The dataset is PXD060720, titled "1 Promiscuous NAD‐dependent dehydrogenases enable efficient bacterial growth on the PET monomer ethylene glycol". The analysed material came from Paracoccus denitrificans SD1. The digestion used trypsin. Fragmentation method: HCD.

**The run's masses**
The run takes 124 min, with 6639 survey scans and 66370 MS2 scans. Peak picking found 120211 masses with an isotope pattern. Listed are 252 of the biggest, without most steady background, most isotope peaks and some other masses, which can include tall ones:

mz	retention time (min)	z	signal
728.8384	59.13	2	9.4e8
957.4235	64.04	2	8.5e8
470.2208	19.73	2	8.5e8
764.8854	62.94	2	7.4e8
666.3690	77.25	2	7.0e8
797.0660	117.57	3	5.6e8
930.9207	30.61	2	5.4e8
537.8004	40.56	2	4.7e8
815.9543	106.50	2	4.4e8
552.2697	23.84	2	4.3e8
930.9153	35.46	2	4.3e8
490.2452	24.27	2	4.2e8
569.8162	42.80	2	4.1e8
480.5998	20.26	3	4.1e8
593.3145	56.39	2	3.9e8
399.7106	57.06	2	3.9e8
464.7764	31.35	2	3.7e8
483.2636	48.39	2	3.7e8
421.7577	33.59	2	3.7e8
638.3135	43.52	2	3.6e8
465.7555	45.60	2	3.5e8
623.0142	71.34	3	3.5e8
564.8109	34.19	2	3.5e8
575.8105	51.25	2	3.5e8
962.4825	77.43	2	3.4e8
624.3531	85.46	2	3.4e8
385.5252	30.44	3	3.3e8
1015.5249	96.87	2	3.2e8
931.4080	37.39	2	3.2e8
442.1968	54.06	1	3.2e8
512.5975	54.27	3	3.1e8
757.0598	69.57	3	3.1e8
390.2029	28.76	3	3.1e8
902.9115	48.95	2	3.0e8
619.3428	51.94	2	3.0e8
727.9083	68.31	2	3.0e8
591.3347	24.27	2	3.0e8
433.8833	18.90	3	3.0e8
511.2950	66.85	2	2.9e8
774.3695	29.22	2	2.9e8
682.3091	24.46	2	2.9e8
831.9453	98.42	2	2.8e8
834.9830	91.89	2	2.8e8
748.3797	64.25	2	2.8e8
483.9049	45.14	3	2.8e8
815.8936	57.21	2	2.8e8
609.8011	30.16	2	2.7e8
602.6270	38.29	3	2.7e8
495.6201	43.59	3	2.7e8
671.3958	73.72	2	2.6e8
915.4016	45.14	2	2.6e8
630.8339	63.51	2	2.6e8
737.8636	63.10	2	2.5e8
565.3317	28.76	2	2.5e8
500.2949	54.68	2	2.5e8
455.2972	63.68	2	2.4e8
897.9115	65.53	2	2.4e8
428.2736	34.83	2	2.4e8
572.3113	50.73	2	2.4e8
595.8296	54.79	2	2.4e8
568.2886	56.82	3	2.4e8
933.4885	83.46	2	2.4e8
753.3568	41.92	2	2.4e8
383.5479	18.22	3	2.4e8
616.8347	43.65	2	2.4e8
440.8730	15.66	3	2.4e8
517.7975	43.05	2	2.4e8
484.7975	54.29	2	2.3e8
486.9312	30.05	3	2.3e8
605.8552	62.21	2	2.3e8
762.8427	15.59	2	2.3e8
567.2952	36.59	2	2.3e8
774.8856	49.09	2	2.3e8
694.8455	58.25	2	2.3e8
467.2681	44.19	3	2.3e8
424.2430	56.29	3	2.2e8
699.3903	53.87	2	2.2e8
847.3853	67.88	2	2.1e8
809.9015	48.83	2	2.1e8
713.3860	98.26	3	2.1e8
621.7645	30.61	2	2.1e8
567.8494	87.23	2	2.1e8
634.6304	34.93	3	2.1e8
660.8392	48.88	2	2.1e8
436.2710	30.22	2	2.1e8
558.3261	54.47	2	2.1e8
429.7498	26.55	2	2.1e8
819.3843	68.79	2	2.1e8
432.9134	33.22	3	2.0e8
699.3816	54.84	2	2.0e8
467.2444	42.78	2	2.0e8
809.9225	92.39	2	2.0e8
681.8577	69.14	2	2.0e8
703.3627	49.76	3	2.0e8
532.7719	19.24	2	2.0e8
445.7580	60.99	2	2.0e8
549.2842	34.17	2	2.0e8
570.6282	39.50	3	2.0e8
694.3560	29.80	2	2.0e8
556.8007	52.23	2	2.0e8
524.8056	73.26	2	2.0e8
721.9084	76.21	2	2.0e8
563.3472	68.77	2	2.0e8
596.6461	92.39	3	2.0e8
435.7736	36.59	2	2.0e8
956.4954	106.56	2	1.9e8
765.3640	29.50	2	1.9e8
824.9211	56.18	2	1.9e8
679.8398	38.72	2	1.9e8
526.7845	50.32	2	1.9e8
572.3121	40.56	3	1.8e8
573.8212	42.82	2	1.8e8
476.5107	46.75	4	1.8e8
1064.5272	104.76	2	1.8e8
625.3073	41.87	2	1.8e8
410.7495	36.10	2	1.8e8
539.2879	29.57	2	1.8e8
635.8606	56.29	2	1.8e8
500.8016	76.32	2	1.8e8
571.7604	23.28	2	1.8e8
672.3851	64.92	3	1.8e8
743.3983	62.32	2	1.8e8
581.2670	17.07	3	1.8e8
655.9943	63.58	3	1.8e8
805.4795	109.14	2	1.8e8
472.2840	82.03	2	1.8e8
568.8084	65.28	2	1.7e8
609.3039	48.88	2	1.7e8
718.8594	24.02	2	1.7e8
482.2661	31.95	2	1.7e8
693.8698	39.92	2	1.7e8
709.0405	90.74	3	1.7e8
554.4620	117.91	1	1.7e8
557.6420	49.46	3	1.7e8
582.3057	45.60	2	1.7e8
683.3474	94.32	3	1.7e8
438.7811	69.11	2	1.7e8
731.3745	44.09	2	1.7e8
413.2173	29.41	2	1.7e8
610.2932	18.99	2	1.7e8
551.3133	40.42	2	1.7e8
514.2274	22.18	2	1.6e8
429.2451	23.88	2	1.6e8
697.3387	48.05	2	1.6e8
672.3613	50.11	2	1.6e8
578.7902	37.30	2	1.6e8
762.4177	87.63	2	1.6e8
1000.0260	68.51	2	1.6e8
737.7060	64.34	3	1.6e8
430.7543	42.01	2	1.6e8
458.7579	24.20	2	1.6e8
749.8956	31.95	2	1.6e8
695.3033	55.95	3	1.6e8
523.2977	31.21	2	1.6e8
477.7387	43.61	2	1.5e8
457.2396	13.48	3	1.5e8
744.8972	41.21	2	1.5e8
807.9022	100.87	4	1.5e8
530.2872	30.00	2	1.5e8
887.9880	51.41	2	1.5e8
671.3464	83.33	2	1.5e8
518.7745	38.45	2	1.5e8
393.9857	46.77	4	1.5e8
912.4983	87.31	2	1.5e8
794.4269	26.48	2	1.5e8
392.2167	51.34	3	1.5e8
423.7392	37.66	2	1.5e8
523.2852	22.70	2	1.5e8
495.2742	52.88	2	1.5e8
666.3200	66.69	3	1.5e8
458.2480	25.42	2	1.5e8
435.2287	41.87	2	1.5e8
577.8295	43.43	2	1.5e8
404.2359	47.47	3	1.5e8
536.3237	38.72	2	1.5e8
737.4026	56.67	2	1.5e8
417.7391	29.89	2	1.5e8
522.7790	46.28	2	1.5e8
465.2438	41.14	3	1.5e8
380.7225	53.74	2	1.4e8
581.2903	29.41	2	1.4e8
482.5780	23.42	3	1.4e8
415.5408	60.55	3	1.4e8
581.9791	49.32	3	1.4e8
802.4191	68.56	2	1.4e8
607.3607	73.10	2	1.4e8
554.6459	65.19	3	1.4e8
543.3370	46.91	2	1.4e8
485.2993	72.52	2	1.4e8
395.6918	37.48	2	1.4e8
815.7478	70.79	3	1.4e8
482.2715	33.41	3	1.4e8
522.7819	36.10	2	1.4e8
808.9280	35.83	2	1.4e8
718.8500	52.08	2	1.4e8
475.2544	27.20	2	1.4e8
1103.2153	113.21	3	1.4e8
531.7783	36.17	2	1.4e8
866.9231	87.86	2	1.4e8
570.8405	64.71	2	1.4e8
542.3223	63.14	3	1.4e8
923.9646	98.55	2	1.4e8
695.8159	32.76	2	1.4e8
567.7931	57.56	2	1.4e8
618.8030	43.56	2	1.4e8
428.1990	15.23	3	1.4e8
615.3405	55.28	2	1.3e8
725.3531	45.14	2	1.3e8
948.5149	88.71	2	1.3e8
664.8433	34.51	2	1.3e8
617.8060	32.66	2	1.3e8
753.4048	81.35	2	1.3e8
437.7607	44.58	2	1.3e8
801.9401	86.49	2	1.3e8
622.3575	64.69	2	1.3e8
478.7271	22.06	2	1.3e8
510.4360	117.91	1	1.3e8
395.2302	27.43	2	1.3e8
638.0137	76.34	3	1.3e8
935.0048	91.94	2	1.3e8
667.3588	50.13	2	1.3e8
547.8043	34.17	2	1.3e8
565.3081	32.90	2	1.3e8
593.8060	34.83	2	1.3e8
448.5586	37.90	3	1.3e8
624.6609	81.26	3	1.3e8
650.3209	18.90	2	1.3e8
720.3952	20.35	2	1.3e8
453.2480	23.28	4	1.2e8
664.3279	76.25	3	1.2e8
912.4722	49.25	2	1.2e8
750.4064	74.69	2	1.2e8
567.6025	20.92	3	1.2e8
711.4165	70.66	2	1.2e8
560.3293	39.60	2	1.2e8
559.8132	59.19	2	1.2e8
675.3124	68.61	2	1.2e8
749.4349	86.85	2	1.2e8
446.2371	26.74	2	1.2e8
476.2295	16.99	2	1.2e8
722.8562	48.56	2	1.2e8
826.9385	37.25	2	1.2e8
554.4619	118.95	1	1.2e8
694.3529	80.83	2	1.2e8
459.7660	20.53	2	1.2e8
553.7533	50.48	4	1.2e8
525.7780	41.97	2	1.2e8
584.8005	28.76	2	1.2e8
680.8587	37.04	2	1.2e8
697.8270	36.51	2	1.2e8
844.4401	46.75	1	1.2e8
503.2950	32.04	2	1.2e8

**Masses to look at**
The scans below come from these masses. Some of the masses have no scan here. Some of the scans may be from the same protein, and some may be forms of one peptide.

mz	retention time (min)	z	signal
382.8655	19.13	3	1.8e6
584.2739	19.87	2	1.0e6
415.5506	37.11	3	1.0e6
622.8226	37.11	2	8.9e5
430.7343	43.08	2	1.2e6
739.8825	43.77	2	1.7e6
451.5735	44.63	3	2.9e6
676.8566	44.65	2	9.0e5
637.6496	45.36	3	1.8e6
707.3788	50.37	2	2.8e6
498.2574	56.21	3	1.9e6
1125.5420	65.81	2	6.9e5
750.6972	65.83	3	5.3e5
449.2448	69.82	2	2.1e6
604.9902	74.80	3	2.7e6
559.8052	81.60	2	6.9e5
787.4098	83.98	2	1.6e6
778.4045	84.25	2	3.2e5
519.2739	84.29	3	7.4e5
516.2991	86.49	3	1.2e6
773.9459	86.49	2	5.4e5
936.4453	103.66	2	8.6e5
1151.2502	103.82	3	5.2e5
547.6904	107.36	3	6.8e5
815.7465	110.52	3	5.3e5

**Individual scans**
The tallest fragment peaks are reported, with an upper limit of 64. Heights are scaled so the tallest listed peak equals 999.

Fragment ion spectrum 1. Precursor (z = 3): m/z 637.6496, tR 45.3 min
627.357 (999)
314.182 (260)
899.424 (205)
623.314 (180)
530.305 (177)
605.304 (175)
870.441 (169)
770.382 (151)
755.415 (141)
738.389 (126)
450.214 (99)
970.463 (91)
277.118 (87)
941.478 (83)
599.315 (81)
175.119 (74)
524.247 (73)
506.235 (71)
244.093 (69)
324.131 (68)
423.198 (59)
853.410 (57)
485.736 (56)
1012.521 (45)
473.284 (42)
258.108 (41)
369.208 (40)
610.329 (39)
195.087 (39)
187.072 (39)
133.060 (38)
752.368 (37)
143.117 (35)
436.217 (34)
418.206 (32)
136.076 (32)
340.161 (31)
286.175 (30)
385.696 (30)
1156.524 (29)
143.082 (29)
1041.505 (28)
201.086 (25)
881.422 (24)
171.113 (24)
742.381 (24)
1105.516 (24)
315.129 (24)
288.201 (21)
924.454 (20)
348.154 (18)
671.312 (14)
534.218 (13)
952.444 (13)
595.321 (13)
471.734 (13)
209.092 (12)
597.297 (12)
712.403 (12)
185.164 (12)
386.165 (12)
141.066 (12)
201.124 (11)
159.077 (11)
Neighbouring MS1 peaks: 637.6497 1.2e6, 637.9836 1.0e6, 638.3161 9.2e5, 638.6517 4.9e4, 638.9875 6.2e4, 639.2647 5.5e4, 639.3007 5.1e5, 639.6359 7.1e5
Assignment: GHEVTVFEAADQPGGQIR
Est. probability: 0.99
Competing matches: none
Protein: NADH:flavin oxidoreductase/NADH oxidase (Pden_1197, A1B1A8)
Matched peaks: 175.119 [y1], 288.201 [y2], 473.284 [y4], 530.305 [y5], 627.357 [y6], 314.182 [y6++], 755.415 [y7], 870.441 [y8], 941.478 [y9], 1012.521 [y10], 195.087 [b2], 324.131 [b3], 423.198 [b4], 524.247 [b5], 623.314 [b6], 770.382 [b7], 385.696 [b7++], 899.424 [b8], 450.214 [b8++], 970.463 [b9], 485.736 [b9++], 1041.505 [b10], 1156.524 [b11], 610.329 [y6-NH3], 738.389 [y7-NH3], 853.410 [y8-NH3], 924.454 [y9-NH3], 506.235 [b5-H2O], 605.304 [b6-H2O], 752.368 [b7-H2O], 881.422 [b8-H2O], 952.444 [b9-H2O], 595.321 [a6], 143.082 [internal-AA], 159.077 [internal-AD-CO], 187.072 [internal-AD], 201.086 [internal-EA], 201.124 [internal-VT], 244.093 [internal-DQ], 258.108 [internal-AAD], 277.118 [internal-FE], 315.129 [internal-ADQ], 340.161 [internal-QPGG], 348.154 [internal-FEA], 386.165 [internal-AADQ]

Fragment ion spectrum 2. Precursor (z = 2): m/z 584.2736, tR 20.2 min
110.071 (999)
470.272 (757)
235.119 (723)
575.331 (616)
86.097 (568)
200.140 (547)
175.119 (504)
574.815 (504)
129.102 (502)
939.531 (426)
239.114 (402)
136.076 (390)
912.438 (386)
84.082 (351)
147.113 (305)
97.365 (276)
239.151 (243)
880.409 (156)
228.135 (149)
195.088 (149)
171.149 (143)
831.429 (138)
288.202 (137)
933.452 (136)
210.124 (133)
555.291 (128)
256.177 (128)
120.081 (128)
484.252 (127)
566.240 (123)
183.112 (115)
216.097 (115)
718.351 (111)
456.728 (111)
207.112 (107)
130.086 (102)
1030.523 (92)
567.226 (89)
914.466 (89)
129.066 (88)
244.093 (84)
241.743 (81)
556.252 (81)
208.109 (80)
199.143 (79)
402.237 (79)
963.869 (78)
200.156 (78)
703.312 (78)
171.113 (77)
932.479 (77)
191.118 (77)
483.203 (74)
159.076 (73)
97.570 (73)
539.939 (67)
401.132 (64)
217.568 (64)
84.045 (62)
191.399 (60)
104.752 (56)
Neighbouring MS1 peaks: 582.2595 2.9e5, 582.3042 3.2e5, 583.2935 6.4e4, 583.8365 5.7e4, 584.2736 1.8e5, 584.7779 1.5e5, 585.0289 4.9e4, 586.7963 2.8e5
Assignment: YASQYAPPDR
Est. probability: 0.90
Competing matches: none
Protein: Alpha/beta-hydrolase family protein (Pden_0644, A1AZR2)
Matched peaks: 175.119 [y1], 484.252 [y4], 555.291 [y5], 718.351 [y6], 933.452 [y8], 207.112 [a2], 84.045 [Imm-Q-NH3], 136.076 [Imm-Y]

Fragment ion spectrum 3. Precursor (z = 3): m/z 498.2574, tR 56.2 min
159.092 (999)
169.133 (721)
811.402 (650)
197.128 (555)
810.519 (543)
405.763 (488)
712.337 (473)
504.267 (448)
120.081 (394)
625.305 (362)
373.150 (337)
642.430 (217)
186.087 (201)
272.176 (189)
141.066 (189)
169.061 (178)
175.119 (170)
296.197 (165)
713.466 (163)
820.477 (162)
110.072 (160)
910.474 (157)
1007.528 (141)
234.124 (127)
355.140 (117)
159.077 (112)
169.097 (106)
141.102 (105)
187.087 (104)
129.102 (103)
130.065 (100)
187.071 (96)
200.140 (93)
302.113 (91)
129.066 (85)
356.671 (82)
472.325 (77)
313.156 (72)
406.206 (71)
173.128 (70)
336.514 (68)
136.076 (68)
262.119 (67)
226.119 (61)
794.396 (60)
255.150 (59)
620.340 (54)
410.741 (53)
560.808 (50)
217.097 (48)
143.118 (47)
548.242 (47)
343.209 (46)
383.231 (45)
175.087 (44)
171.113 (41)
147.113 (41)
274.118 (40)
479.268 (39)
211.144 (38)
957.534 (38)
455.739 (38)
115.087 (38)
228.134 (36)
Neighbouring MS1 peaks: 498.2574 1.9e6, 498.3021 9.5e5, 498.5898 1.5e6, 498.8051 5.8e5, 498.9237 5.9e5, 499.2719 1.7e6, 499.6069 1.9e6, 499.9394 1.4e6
Assignment: ADWLPVVSPSHER
Est. probability: 0.99
Competing matches: none
Protein: NADH:flavin oxidoreductase/NADH oxidase (Pden_1197, A1B1A8)
Matched peaks: 175.119 [y1], 625.305 [y5], 313.156 [y5++], 712.337 [y6], 356.671 [y6++], 811.402 [y7], 406.206 [y7++], 910.474 [y8], 455.739 [y8++], 1007.528 [y9], 504.267 [y9++], 560.808 [y10++], 187.071 [b2], 373.150 [b3], 169.061 [b2-H2O], 355.140 [b3-H2O], 159.077 [a2], 169.133 [internal-PV-CO], 197.128 [internal-PV], 211.144 [internal-LP], 274.118 [internal-DW-CO], 296.197 [internal-PVV], 302.113 [internal-DW], 383.231 [internal-PVVS], 110.072 [Imm-H], 159.092 [Imm-W]

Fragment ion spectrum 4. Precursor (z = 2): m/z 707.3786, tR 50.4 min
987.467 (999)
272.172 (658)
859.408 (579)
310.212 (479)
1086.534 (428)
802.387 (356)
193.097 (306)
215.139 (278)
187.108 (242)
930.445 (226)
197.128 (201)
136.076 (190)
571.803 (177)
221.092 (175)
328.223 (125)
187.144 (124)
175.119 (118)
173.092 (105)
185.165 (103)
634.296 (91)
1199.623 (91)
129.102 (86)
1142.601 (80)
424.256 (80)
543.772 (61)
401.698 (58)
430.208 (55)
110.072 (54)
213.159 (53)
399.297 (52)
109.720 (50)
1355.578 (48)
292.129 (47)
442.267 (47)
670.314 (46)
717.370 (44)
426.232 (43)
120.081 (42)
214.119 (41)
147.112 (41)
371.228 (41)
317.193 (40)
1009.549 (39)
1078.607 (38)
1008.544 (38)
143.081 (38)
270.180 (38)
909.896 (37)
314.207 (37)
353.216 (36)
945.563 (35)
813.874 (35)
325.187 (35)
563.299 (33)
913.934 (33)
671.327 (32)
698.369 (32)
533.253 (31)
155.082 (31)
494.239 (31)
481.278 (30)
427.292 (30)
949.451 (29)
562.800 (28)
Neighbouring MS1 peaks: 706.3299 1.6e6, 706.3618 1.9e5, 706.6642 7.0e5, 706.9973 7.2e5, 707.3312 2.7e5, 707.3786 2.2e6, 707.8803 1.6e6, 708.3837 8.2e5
Assignment: ITIVGAGPAGMEAAR
Est. probability: 0.99
Competing matches: none
Protein: NADH:flavin oxidoreductase/NADH oxidase (Pden_1197, A1B1A8)
Matched peaks: 175.119 [y1], 317.193 [y3], 634.296 [y6], 802.387 [y8], 401.698 [y8++], 859.408 [y9], 430.208 [y9++], 930.445 [y10], 987.467 [y11], 494.239 [y11++], 1086.534 [y12], 543.772 [y12++], 1199.623 [y13], 215.139 [b2], 328.223 [b3], 427.292 [b4], 197.128 [b2-H2O], 310.212 [b3-H2O], 187.144 [a2], 399.297 [a4], 698.369 [precursor-H2O++], 143.081 [internal-AA], 155.082 [internal-GP], 185.165 [internal-IV-CO], 213.159 [internal-IV], 270.180 [internal-IVG], 314.207 [internal-TIV], 371.228 [internal-TIVG]

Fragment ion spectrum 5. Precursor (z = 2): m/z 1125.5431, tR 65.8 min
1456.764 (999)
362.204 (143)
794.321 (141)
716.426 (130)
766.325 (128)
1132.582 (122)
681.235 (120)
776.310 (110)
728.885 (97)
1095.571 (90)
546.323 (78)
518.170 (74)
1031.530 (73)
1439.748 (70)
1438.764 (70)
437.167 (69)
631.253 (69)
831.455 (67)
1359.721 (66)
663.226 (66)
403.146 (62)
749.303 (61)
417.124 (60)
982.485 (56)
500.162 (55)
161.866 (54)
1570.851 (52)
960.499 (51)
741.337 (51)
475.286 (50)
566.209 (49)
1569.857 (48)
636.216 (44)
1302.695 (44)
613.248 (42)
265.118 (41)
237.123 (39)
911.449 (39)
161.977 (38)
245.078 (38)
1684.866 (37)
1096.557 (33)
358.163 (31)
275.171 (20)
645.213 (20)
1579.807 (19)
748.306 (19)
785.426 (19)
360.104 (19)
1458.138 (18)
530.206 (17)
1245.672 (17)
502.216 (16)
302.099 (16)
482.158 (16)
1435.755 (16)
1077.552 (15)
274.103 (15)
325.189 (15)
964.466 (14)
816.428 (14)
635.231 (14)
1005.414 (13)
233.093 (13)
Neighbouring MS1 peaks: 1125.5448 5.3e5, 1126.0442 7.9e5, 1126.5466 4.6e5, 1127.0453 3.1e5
Assignment: YTGDEDLPGGLTAEDGLAISQK
Est. probability: 0.99
Competing matches: none
Protein: NADH:flavin oxidoreductase/NADH oxidase (Pden_1197, A1B1A8)
Matched peaks: 275.171 [y2], 362.204 [y3], 475.286 [y4], 546.323 [y5], 716.426 [y7], 831.455 [y8], 960.499 [y9], 1031.530 [y10], 1132.582 [y11], 1245.672 [y12], 1302.695 [y13], 1359.721 [y14], 1456.764 [y15], 728.885 [y15++], 1569.857 [y16], 785.426 [y16++], 1684.866 [y17], 265.118 [b2], 437.167 [b4], 566.209 [b5], 681.235 [b6], 794.321 [b7], 1005.414 [b10], 1438.764 [y15-H2O], 1439.748 [y15-NH3], 663.226 [b6-H2O], 776.310 [b7-H2O], 237.123 [a2], 766.325 [a7], 245.078 [internal-DE], 274.103 [internal-TGD], 302.099 [internal-GDE], 325.189 [internal-LPGG], 358.163 [internal-EDL], 360.104 [internal-DED], 403.146 [internal-TGDE], 417.124 [internal-GDED], 1570.851 [y16 isotope]

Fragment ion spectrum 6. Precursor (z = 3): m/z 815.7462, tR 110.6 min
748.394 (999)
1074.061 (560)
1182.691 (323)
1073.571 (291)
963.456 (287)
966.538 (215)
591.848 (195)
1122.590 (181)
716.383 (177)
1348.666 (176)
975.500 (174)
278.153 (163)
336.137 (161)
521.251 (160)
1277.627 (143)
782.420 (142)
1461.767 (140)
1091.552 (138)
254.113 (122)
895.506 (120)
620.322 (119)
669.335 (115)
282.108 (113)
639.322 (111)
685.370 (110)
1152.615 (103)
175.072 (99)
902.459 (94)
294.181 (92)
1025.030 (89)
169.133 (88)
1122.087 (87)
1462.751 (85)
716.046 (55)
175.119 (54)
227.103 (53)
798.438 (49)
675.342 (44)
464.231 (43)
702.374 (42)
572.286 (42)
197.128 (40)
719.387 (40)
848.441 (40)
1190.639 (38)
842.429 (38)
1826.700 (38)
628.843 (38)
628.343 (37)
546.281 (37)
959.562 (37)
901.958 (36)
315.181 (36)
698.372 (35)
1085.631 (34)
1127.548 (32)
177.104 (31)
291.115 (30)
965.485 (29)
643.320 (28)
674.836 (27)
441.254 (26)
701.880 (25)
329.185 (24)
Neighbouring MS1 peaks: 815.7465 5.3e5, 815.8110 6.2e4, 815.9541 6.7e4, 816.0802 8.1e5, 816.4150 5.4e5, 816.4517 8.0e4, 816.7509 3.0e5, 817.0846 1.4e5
Assignment: DSPPVFNNILAWKDEVVGWMK
Est. probability: 0.99
Competing matches: none
Protein: NADH:flavin oxidoreductase/NADH oxidase (Pden_1197, A1B1A8)
Matched peaks: 278.153 [y2], 464.231 [y3], 521.251 [y4], 620.322 [y5], 719.387 [y6], 848.441 [y7], 963.456 [y8], 1091.552 [y9], 546.281 [y9++], 1277.627 [y10], 639.322 [y10++], 1348.666 [y11], 674.836 [y11++], 1461.767 [y12], 901.958 [y15++], 975.500 [y16++], 1025.030 [y17++], 1073.571 [y18++], 716.046 [y18+++], 1122.087 [y19++], 748.394 [y19+++], 702.374 [y6-NH3], 282.108 [b3-H2O], 175.072 [a2], 294.181 [internal-PPV], 669.335 [internal-PPVFNN], 685.370 [internal-PVFNNI], 675.342 [y11++ isotope], 1122.590 [y19++ isotope]

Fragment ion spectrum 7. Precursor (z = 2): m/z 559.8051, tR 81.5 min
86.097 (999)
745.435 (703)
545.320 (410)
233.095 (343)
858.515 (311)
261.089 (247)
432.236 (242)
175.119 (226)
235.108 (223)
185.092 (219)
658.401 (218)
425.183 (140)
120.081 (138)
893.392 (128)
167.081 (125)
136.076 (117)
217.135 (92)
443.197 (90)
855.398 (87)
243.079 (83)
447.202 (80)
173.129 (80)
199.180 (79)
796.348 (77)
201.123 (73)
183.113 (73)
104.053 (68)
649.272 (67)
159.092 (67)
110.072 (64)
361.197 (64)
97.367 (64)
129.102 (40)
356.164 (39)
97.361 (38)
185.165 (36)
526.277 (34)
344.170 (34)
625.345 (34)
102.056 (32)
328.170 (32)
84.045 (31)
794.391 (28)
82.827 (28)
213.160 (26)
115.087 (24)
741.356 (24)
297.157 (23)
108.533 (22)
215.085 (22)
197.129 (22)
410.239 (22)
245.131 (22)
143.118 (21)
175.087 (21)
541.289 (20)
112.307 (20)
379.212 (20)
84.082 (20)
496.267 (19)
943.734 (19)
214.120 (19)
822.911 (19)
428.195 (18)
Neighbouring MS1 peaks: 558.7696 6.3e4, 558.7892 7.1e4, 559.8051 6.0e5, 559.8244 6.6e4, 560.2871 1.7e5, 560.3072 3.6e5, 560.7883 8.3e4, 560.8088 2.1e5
Assignment: EMISIIAWR
Est. probability: 0.99
Competing matches: none
Protein: NADH:flavin oxidoreductase/NADH oxidase (Pden_1197, A1B1A8)
Matched peaks: 175.119 [y1], 361.197 [y2], 432.236 [y3], 545.320 [y4], 658.401 [y5], 745.435 [y6], 858.515 [y7], 261.089 [b2], 344.170 [y2-NH3], 243.079 [b2-H2O], 356.164 [b3-H2O], 443.197 [b4-H2O], 102.056 [a1], 233.095 [a2], 173.129 [internal-IS-CO], 183.113 [internal-IS-H2O], 201.123 [internal-IS], 217.135 [internal-MI-CO], 245.131 [internal-MI], 84.045 [Imm-E-H2O], 86.097 [Imm-L/I], 104.053 [Imm-M], 159.092 [Imm-W]

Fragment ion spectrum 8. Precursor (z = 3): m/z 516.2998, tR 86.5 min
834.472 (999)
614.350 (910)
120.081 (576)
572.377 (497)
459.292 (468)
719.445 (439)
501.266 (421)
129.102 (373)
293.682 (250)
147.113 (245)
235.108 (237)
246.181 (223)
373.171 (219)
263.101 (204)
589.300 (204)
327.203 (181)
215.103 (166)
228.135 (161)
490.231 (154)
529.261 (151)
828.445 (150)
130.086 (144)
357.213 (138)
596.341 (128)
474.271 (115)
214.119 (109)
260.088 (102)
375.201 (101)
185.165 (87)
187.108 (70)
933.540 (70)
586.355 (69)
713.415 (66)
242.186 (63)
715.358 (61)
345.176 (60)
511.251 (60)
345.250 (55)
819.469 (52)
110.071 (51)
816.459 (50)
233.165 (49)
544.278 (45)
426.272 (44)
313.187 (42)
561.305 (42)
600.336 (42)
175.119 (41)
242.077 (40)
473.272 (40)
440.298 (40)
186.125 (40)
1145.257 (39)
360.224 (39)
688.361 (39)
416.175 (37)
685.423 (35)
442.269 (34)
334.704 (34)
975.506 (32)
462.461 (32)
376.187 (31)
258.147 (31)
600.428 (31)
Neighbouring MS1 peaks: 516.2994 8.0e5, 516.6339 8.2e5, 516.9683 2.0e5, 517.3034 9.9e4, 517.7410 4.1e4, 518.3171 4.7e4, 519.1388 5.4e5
Assignment: LKDSGLVDFLNVVK
Est. probability: 0.99
Competing matches: none
Protein: NADH:flavin oxidoreductase/NADH oxidase (Pden_1197, A1B1A8)
Matched peaks: 147.113 [y1], 246.181 [y2], 345.250 [y3], 459.292 [y4], 572.377 [y5], 719.445 [y6], 360.224 [y6++], 834.472 [y7], 933.540 [y8], 242.186 [b2], 357.213 [b3], 501.266 [b5], 614.350 [b6], 713.415 [b7], 828.445 [b8], 975.506 [b9], 129.102 [y1-H2O], 130.086 [y1-NH3], 442.269 [y4-NH3], 816.459 [y7-H2O], 596.341 [b6-H2O], 473.272 [a5], 586.355 [a6], 685.423 [a7], 186.125 [internal-NV-CO], 187.108 [internal-VD-CO], 214.119 [internal-NV], 215.103 [internal-VD], 228.135 [internal-LN], 235.108 [internal-DF-CO], 242.077 [internal-DSG-H2O], 258.147 [internal-SGL], 260.088 [internal-DSG], 263.101 [internal-DF], 313.187 [internal-NVV], 327.203 [internal-LNV], 373.171 [internal-DSGL], 375.201 [internal-FLN], 376.187 [internal-DFL], 426.272 [internal-LNVV], 474.271 [internal-FLNV], 490.231 [internal-DFLN], 120.081 [Imm-F]

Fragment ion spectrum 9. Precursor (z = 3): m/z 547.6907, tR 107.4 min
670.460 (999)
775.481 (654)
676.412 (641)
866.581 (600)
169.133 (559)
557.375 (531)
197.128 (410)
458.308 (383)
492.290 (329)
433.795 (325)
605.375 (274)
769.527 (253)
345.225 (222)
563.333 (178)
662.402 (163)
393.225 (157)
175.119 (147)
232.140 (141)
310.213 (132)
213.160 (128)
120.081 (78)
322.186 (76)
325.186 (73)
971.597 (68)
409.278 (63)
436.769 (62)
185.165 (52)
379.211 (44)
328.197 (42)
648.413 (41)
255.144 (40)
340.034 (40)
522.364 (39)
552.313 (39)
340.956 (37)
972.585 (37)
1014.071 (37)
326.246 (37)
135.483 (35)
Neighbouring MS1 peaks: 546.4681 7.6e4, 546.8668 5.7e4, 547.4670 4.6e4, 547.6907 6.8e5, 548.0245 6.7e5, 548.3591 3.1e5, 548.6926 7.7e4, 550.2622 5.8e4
Assignment: IAHAVLAVPVLVLLGR
Est. probability: 0.99
Competing matches: none
Protein: Alpha/beta-hydrolase family protein (Pden_0644, A1AZR2)
Matched peaks: 175.119 [y1], 232.140 [y2], 345.225 [y3], 458.308 [y4], 557.375 [y5], 670.460 [y6], 769.527 [y7], 866.581 [y8], 433.795 [y8++], 322.186 [b3], 393.225 [b4], 492.290 [b5], 605.375 [b6], 676.412 [b7], 775.481 [b8], 436.769 [b9++], 971.597 [b10], 328.197 [y3-NH3], 169.133 [internal-VP-CO], 185.165 [internal-VL-CO], 197.128 [internal-VP], 213.160 [internal-VL], 310.213 [internal-PVL], 326.246 [internal-LVL], 379.211 [internal-AHAV], 409.278 [internal-VPVL], 522.364 [internal-PVLVL]

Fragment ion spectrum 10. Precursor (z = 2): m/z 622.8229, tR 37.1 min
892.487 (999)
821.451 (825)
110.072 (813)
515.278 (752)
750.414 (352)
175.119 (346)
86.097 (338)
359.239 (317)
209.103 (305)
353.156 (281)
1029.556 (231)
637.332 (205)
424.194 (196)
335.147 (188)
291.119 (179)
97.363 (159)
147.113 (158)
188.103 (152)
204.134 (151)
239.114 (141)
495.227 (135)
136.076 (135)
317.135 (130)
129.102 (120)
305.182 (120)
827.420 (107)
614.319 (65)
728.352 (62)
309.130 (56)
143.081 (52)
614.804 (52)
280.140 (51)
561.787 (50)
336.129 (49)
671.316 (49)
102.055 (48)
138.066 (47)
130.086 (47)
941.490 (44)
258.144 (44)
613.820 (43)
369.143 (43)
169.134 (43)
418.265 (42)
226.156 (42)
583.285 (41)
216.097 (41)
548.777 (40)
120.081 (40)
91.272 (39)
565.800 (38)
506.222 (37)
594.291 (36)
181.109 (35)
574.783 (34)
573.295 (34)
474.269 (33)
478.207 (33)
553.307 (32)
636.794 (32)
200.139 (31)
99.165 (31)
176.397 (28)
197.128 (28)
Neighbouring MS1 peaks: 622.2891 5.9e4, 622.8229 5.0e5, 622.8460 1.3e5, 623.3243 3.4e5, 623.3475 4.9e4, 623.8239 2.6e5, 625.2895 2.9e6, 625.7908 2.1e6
Assignment: NTHAAIYDALR
Est. probability: 0.99
Competing matches: none
Protein: NADH:flavin oxidoreductase/NADH oxidase (Pden_1197, A1B1A8)
Matched peaks: 175.119 [y1], 359.239 [y3], 474.269 [y4], 637.332 [y5], 750.414 [y6], 821.451 [y7], 892.487 [y8], 1029.556 [y9], 515.278 [y9++], 565.800 [y10++], 216.097 [b2], 353.156 [b3], 424.194 [b4], 495.227 [b5], 335.147 [b3-H2O], 336.129 [b3-NH3], 478.207 [b5-NH3], 239.114 [b5-H2O++], 188.103 [a2], 613.820 [precursor-H2O++], 143.081 [internal-AA], 181.109 [internal-HA-CO], 209.103 [internal-HA], 280.140 [internal-HAA], 86.097 [Imm-L/I], 110.072 [Imm-H], 136.076 [Imm-Y], 614.319 [precursor-H2O++ isotope]

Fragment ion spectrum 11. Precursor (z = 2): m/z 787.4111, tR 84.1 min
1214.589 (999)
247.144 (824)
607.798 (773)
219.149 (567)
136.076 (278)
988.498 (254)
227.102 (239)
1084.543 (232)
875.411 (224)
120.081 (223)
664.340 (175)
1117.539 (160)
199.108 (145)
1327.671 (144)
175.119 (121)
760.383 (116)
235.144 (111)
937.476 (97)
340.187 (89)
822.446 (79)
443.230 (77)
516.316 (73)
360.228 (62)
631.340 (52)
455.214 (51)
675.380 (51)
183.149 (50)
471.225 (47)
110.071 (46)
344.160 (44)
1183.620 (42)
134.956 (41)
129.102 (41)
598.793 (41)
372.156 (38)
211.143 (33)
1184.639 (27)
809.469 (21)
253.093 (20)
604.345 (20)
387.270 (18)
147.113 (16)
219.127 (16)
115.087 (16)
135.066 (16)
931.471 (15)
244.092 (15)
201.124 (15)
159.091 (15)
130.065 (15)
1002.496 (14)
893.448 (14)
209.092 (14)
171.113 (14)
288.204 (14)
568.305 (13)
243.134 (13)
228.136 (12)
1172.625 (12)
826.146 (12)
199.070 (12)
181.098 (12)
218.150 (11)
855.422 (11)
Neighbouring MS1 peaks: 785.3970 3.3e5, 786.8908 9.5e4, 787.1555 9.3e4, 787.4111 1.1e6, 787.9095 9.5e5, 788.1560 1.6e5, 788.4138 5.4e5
Assignment: FVLPELDEDEVIR
Est. probability: 0.99
Competing matches: none
Protein: Alpha/beta-hydrolase family protein (Pden_0644, A1AZR2)
Matched peaks: 175.119 [y1], 288.204 [y2], 387.270 [y3], 516.316 [y4], 631.340 [y5], 760.383 [y6], 875.411 [y7], 988.498 [y8], 1117.539 [y9], 1214.589 [y10], 607.798 [y10++], 1327.671 [y11], 664.340 [y11++], 247.144 [b2], 360.228 [b3], 598.793 [y10-H2O++], 219.149 [a2], 183.149 [internal-LP-CO], 199.108 [internal-PE-CO], 209.092 [internal-PE-H2O], 211.143 [internal-LP], 227.102 [internal-PE], 243.134 [internal-EL], 340.187 [internal-LPE], 455.214 [internal-PELD], 120.081 [Imm-F]

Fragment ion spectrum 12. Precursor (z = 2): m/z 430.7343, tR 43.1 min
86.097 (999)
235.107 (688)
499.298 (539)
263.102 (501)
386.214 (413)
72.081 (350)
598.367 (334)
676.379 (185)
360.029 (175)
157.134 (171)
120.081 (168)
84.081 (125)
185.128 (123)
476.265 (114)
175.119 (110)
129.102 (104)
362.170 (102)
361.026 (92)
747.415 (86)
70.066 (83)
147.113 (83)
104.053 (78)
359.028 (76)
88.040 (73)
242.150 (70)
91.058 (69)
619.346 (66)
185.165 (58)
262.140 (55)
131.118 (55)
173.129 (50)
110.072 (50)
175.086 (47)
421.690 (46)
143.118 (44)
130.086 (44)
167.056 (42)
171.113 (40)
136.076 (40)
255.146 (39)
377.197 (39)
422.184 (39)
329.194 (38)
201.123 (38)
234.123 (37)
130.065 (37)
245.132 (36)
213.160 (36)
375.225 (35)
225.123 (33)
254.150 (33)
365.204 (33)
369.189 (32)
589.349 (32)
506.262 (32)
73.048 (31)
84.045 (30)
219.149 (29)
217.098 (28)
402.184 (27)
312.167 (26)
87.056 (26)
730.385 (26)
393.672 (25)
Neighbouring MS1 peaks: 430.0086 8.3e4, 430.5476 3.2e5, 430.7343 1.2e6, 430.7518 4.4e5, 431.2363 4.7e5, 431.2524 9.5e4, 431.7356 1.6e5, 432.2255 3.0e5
Assignment: DFVLGGPR
Est. probability: 0.99
Competing matches: none
Protein: Alpha/beta-hydrolase family protein (Pden_0644, A1AZR2)
Matched peaks: 175.119 [y1], 329.194 [y3], 386.214 [y4], 499.298 [y5], 598.367 [y6], 263.102 [b2], 362.170 [b3], 255.146 [y2-NH3], 312.167 [y3-NH3], 369.189 [y4-NH3], 88.040 [a1], 235.107 [a2], 143.118 [internal-LG-CO], 171.113 [internal-LG], 185.165 [internal-VL-CO], 213.160 [internal-VL], 70.066 [Imm-P], 72.081 [Imm-V], 86.097 [Imm-L/I], 120.081 [Imm-F]

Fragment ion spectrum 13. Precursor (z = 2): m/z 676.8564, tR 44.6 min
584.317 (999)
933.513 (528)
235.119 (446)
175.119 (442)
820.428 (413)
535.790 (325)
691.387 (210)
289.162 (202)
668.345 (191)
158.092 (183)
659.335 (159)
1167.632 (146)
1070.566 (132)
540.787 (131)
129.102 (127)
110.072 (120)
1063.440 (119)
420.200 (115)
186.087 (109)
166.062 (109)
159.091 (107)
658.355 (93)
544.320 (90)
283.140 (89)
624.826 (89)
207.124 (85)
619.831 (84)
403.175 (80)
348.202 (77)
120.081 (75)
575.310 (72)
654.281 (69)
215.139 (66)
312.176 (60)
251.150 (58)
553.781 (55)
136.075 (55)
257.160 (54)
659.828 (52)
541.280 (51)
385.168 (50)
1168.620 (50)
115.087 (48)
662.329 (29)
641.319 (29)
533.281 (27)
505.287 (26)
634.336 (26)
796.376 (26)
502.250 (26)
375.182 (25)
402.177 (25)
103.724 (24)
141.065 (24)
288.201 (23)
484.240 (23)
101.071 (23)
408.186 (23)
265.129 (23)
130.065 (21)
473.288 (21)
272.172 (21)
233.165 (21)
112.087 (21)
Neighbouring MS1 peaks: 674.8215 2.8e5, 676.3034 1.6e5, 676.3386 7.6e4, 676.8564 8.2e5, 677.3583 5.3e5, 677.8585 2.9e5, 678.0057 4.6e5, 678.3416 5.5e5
Assignment: NAPHLEFAGQIR
Est. probability: 0.99
Competing matches: none
Protein: NADH:flavin oxidoreductase/NADH oxidase (Pden_1197, A1B1A8)
Matched peaks: 175.119 [y1], 288.201 [y2], 473.288 [y4], 544.320 [y5], 691.387 [y6], 820.428 [y7], 933.513 [y8], 1070.566 [y9], 535.790 [y9++], 1167.632 [y10], 584.317 [y10++], 619.831 [y11++], 186.087 [b2], 283.140 [b3], 420.200 [b4], 533.281 [b5], 662.329 [b6], 575.310 [y10-H2O++], 265.129 [b3-H2O], 403.175 [b4-NH3], 158.092 [a2], 505.287 [a5], 668.345 [precursor-NH3++], 207.124 [internal-PH-CO], 235.119 [internal-PH], 251.150 [internal-HL], 348.202 [internal-PHL], 101.071 [Imm-Q], 110.072 [Imm-H], 112.087 [Imm-R-NH3], 120.081 [Imm-F]

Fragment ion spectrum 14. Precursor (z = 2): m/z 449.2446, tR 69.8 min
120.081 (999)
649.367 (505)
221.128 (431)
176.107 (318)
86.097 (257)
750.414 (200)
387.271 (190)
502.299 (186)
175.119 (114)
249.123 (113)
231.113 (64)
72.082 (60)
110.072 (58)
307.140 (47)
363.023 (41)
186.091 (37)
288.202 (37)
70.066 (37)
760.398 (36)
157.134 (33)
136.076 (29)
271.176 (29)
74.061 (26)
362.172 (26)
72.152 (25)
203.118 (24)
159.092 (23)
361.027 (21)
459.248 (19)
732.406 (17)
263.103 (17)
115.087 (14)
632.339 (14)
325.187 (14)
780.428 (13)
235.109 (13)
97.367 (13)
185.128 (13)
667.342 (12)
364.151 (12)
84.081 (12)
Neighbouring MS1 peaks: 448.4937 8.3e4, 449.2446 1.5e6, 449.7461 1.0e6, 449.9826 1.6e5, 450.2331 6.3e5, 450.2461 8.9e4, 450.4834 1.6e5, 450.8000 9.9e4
Assignment: FTFDVLR
Est. probability: 0.99
Competing matches: none
Protein: NADH:flavin oxidoreductase/NADH oxidase (Pden_1197, A1B1A8)
Matched peaks: 175.119 [y1], 288.202 [y2], 387.271 [y3], 502.299 [y4], 649.367 [y5], 325.187 [y5++], 750.414 [y6], 249.123 [b2], 271.176 [y2-NH3], 632.339 [y5-NH3], 732.406 [y6-H2O], 231.113 [b2-H2O], 221.128 [a2], 235.109 [internal-FD-CO], 263.103 [internal-FD], 362.172 [internal-FDV], 364.151 [internal-TFD], 72.082 [Imm-V], 74.061 [Imm-T], 86.097 [Imm-L/I], 120.081 [Imm-F]

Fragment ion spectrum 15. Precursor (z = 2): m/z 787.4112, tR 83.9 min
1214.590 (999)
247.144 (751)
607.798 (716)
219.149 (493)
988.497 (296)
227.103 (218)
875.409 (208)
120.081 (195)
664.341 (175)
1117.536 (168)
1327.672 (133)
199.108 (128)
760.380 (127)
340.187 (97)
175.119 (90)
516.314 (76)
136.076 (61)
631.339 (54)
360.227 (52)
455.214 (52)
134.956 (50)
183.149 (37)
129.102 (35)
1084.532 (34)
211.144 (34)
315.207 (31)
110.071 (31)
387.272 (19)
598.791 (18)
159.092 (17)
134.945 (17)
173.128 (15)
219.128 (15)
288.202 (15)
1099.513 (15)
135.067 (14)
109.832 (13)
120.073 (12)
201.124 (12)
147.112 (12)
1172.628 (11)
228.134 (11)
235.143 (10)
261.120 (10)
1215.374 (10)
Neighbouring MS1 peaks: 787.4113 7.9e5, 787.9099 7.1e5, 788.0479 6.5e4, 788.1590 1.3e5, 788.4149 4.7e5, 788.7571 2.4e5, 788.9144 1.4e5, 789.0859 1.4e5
Same precursor as scan 11 and at about the same time. Shared peaks include that scan's y6, y7, y8, y9, y10, y10++, y11 and y11++.
Assignment: FVLPELDEDEVIR
Est. probability: 0.99
Competing matches: none
Protein: Alpha/beta-hydrolase family protein (Pden_0644, A1AZR2)
Matched peaks: 175.119 [y1], 288.202 [y2], 387.272 [y3], 516.314 [y4], 631.339 [y5], 760.380 [y6], 875.409 [y7], 988.497 [y8], 1117.536 [y9], 1214.590 [y10], 607.798 [y10++], 1327.672 [y11], 664.341 [y11++], 247.144 [b2], 360.227 [b3], 598.791 [y10-H2O++], 219.149 [a2], 183.149 [internal-LP-CO], 199.108 [internal-PE-CO], 211.144 [internal-LP], 227.103 [internal-PE], 340.187 [internal-LPE], 455.214 [internal-PELD], 120.081 [Imm-F]

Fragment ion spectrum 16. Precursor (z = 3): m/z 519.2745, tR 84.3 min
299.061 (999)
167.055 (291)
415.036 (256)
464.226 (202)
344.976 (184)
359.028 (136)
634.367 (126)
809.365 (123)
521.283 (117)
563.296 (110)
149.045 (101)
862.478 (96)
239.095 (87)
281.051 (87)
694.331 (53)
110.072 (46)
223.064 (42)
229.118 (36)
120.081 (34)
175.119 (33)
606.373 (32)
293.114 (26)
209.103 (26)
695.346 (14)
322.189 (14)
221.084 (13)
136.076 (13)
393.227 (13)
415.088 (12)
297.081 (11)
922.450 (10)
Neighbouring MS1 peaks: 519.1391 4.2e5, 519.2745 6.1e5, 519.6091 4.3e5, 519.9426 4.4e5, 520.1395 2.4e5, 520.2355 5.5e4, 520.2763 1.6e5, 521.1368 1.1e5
Assignment: HAIAAGLLDMVGMTR
Est. probability: 0.99
Competing matches: none
Protein: NADH:flavin oxidoreductase/NADH oxidase (Pden_1197, A1B1A8)
Matched peaks: 175.119 [y1], 464.226 [y4], 563.296 [y5], 694.331 [y6], 809.365 [y7], 922.450 [y8], 209.103 [b2], 322.189 [b3], 393.227 [b4], 521.283 [b6], 634.367 [b7], 862.478 [b9], 606.373 [a7], 110.072 [Imm-H]

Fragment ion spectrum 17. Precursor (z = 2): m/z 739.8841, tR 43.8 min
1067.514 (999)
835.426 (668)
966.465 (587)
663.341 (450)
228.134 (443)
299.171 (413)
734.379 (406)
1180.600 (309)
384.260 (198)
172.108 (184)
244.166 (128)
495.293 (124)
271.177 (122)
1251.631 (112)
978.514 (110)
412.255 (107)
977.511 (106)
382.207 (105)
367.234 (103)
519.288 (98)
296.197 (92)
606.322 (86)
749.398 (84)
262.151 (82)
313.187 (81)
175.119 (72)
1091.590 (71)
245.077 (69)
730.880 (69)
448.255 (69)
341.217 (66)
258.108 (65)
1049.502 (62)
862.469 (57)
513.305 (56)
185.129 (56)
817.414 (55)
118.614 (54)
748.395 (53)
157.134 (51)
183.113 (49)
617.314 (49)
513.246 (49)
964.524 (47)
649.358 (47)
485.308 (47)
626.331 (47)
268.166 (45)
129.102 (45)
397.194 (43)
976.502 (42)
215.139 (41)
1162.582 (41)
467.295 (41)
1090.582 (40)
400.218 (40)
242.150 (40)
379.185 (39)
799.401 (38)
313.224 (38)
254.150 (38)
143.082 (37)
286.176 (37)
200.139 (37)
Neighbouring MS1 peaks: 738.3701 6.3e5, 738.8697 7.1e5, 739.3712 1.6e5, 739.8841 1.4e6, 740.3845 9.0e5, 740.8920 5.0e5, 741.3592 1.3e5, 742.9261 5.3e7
Assignment: AGVALTMTAGSASVSR
Est. probability: 0.99
Competing matches: none
Protein: NADH:flavin oxidoreductase/NADH oxidase (Pden_1197, A1B1A8)
Matched peaks: 175.119 [y1], 262.151 [y2], 448.255 [y4], 519.288 [y5], 606.322 [y6], 663.341 [y7], 734.379 [y8], 835.426 [y9], 966.465 [y10], 1067.514 [y11], 1180.600 [y12], 1251.631 [y13], 228.134 [b3], 299.171 [b4], 412.255 [b5], 513.305 [b6], 817.414 [y9-H2O], 1049.502 [y11-H2O], 1162.582 [y12-H2O], 617.314 [y13-H2O++], 495.293 [b6-H2O], 200.139 [a3], 271.177 [a4], 384.260 [a5], 485.308 [a6], 730.880 [precursor-H2O++], 157.134 [internal-AL-CO], 185.129 [internal-AL], 215.139 [internal-LT], 268.166 [internal-ALT-H2O], 286.176 [internal-ALT], 341.217 [internal-GVAL]

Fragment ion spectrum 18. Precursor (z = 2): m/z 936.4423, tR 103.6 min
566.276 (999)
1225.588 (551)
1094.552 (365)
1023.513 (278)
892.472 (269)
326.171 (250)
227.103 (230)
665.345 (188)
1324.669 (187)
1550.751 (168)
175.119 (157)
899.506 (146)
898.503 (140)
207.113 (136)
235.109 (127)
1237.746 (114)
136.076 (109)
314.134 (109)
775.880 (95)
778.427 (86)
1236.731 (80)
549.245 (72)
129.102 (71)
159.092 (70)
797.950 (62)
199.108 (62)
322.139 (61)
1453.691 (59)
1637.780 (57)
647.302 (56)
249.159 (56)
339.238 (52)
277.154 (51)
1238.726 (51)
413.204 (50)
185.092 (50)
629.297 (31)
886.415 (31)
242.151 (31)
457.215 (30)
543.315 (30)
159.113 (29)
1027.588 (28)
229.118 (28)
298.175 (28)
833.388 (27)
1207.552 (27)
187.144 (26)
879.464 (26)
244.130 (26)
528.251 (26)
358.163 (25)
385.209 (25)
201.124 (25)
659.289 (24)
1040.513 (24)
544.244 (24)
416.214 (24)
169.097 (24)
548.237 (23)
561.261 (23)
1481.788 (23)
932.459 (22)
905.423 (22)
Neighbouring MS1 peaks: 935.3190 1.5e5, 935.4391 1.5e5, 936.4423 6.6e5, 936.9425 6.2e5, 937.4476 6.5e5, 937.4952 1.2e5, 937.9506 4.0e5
Assignment: SFSPEVMAMNLVPYMR
Est. probability: 0.99
Competing matches: none
Protein: NADH:flavin oxidoreductase/NADH oxidase (Pden_1197, A1B1A8)
Matched peaks: 175.119 [y1], 566.276 [y4], 665.345 [y5], 778.427 [y6], 892.472 [y7], 1023.513 [y8], 1094.552 [y9], 1225.588 [y10], 1324.669 [y11], 1453.691 [y12], 1550.751 [y13], 775.880 [y13++], 1637.780 [y14], 235.109 [b2], 322.139 [b3], 548.237 [b5], 647.302 [b6], 1207.552 [b11], 549.245 [y4-NH3], 629.297 [b6-H2O], 207.113 [a2], 185.092 [internal-SP], 199.108 [internal-PE-CO], 201.124 [internal-EV-CO], 227.103 [internal-PE], 229.118 [internal-EV], 314.134 [internal-SPE], 326.171 [internal-PEV], 413.204 [internal-SPEV], 457.215 [internal-PEVM], 528.251 [internal-PEVMA], 659.289 [internal-PEVMAM], 136.076 [Imm-Y]

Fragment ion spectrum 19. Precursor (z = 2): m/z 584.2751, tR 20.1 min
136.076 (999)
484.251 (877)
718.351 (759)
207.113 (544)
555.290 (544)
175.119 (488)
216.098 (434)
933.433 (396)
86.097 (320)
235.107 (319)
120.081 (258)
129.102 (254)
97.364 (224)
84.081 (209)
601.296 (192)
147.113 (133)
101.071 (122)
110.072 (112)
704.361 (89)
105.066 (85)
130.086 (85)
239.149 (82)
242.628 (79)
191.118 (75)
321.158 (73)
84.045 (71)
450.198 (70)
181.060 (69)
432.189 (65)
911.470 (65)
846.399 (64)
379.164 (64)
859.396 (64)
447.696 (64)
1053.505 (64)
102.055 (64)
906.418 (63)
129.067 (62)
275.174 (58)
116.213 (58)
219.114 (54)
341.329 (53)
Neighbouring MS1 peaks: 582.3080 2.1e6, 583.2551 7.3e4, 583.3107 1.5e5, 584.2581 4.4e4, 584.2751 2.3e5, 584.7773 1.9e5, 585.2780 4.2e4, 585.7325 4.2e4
Same precursor as scan 2 and at about the same time. The peaks in common include that scan's y1, y4, y5, y6 and y8.
Assignment: YASQYAPPDR
Est. probability: 0.99
Competing matches: none
Protein: Alpha/beta-hydrolase family protein (Pden_0644, A1AZR2)
Matched peaks: 175.119 [y1], 484.251 [y4], 555.290 [y5], 718.351 [y6], 933.433 [y8], 235.107 [b2], 450.198 [b4], 432.189 [b4-H2O], 207.113 [a2], 216.098 [internal-SQ], 379.164 [internal-SQY], 84.045 [Imm-Q-NH3], 101.071 [Imm-Q], 136.076 [Imm-Y]

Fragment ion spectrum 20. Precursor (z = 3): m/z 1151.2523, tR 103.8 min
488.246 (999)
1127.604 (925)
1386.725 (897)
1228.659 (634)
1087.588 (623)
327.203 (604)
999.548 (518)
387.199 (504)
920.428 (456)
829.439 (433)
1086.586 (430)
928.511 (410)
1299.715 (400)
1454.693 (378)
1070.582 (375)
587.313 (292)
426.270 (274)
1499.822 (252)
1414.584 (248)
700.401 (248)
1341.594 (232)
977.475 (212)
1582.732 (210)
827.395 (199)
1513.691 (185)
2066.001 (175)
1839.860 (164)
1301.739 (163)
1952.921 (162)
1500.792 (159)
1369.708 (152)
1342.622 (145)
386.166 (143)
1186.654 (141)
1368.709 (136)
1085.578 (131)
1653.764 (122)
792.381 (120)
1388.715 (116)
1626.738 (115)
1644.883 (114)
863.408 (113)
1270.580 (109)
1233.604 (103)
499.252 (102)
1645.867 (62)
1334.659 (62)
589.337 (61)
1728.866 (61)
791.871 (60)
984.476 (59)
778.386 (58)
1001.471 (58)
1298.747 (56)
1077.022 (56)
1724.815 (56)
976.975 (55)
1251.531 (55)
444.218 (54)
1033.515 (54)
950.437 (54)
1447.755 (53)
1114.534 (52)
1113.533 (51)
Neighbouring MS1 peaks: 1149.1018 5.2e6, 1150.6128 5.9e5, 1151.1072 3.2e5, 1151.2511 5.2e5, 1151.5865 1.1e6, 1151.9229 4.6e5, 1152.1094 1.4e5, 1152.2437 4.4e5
Assignment: NVLVYDDAGDHAALQAADLISATGAAVEIVTPDR
Est. probability: 0.99
Competing matches: none
Protein: NADH:flavin oxidoreductase/NADH oxidase (Pden_1197, A1B1A8)
Matched peaks: 387.199 [y3], 488.246 [y4], 587.313 [y5], 700.401 [y6], 829.439 [y7], 928.511 [y8], 999.548 [y9], 1070.582 [y10], 1127.604 [y11], 1228.659 [y12], 1299.715 [y13], 1386.725 [y14], 1499.822 [y15], 327.203 [b3], 426.270 [b4], 589.337 [b5], 1270.580 [b12], 1341.594 [b13], 1454.693 [b14], 1582.732 [b15], 791.871 [b15++], 1653.764 [b16], 827.395 [b16++], 1724.815 [b17], 1839.860 [b18], 920.428 [b18++], 1952.921 [b19], 976.975 [b19++], 2066.001 [b20], 1033.515 [b20++], 1077.022 [b21++], 1368.709 [y14-H2O], 1369.708 [y14-NH3], 1186.654 [y24-H2O++], 386.166 [internal-QAAD]

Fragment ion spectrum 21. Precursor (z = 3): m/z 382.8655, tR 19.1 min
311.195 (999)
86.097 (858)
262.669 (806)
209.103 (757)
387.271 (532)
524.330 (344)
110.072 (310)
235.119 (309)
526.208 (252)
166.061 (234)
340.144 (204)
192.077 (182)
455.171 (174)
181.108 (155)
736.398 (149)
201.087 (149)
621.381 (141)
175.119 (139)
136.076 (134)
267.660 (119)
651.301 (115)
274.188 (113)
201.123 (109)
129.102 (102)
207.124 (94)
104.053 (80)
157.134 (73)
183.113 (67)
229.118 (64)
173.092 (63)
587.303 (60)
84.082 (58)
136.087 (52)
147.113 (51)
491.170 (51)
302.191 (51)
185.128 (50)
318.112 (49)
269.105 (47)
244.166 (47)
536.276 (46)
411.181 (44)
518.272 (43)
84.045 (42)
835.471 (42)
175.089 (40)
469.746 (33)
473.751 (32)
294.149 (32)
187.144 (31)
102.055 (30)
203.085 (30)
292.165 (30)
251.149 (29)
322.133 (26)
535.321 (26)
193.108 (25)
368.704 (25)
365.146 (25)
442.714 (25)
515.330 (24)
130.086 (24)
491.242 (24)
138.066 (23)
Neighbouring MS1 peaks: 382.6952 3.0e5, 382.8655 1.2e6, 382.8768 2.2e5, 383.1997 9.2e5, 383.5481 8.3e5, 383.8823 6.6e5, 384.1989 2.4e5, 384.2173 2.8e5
Assignment: AHMADPHLVR
Est. probability: 0.99
Competing matches: none
Protein: NADH:flavin oxidoreductase/NADH oxidase (Pden_1197, A1B1A8)
Matched peaks: 175.119 [y1], 274.188 [y2], 387.271 [y3], 524.330 [y4], 262.669 [y4++], 621.381 [y5], 311.195 [y5++], 368.704 [y6++], 469.746 [y8++], 209.103 [b2], 340.144 [b3], 411.181 [b4], 526.208 [b5], 322.133 [b3-H2O], 181.108 [a2], 175.089 [internal-MA-CO], 203.085 [internal-MA], 207.124 [internal-PH-CO], 235.119 [internal-PH], 251.149 [internal-HL], 269.105 [internal-HM], 318.112 [internal-MAD], 455.171 [internal-HMAD], 86.097 [Imm-L/I], 104.053 [Imm-M], 110.072 [Imm-H]

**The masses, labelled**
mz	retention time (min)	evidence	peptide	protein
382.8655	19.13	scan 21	AHMADPHLVR	NADH:flavin oxidoreductase/NADH oxidase (A1B1A8)
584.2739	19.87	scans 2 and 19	YASQYAPPDR	Alpha/beta-hydrolase family protein (A1AZR2)
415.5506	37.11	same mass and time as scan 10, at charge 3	NTHAAIYDALR	NADH:flavin oxidoreductase/NADH oxidase (A1B1A8)
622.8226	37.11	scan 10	NTHAAIYDALR	NADH:flavin oxidoreductase/NADH oxidase (A1B1A8)
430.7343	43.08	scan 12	DFVLGGPR	Alpha/beta-hydrolase family protein (A1AZR2)
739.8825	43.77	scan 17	AGVALTMTAGSASVSR	NADH:flavin oxidoreductase/NADH oxidase (A1B1A8)
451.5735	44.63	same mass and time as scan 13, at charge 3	NAPHLEFAGQIR	NADH:flavin oxidoreductase/NADH oxidase (A1B1A8)
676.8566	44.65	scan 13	NAPHLEFAGQIR	NADH:flavin oxidoreductase/NADH oxidase (A1B1A8)
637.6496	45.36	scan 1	GHEVTVFEAADQPGGQIR	NADH:flavin oxidoreductase/NADH oxidase (A1B1A8)
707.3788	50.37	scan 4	ITIVGAGPAGMEAAR	NADH:flavin oxidoreductase/NADH oxidase (A1B1A8)
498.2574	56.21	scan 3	ADWLPVVSPSHER	NADH:flavin oxidoreductase/NADH oxidase (A1B1A8)
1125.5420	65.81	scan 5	YTGDEDLPGGLTAEDGLAISQK	NADH:flavin oxidoreductase/NADH oxidase (A1B1A8)
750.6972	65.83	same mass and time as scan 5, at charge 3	YTGDEDLPGGLTAEDGLAISQK	NADH:flavin oxidoreductase/NADH oxidase (A1B1A8)
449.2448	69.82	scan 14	FTFDVLR	NADH:flavin oxidoreductase/NADH oxidase (A1B1A8)
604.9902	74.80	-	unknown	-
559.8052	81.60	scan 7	EMISIIAWR	NADH:flavin oxidoreductase/NADH oxidase (A1B1A8)
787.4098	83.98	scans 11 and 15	FVLPELDEDEVIR	Alpha/beta-hydrolase family protein (A1AZR2)
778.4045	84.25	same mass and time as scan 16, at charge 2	HAIAAGLLDMVGMTR	NADH:flavin oxidoreductase/NADH oxidase (A1B1A8)
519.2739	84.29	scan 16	HAIAAGLLDMVGMTR	NADH:flavin oxidoreductase/NADH oxidase (A1B1A8)
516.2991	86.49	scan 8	LKDSGLVDFLNVVK	NADH:flavin oxidoreductase/NADH oxidase (A1B1A8)
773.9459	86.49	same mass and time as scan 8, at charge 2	LKDSGLVDFLNVVK	NADH:flavin oxidoreductase/NADH oxidase (A1B1A8)
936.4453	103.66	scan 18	SFSPEVMAMNLVPYMR	NADH:flavin oxidoreductase/NADH oxidase (A1B1A8)
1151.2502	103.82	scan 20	NVLVYDDAGDHAALQAADLISATGAAVEIVTPDR	NADH:flavin oxidoreductase/NADH oxidase (A1B1A8)
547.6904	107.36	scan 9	IAHAVLAVPVLVLLGR	Alpha/beta-hydrolase family protein (A1AZR2)
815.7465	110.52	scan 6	DSPPVFNNILAWKDEVVGWMK	NADH:flavin oxidoreductase/NADH oxidase (A1B1A8)

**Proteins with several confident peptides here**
- Scans 1, 3, 4, 5, 6, 7, 8, 10, 13, 14, 16, 17, 18, 20 and 21: 15 peptides of NADH:flavin oxidoreductase/NADH oxidase (Pden_1197, A1B1A8). These scans cover residues 50-86, 115-127, 199-205, 221-256, 276-287, 308-332, 388-402, 408-425, 435-443, 509-558 and 663-673 of its 678 residues.
- Scans 2, 9, 11, 12, 15 and 19: 4 peptides of Alpha/beta-hydrolase family protein (Pden_0644, A1AZR2). These scans cover residues 67-82, 219-226 and 406-428 of its 545 residues.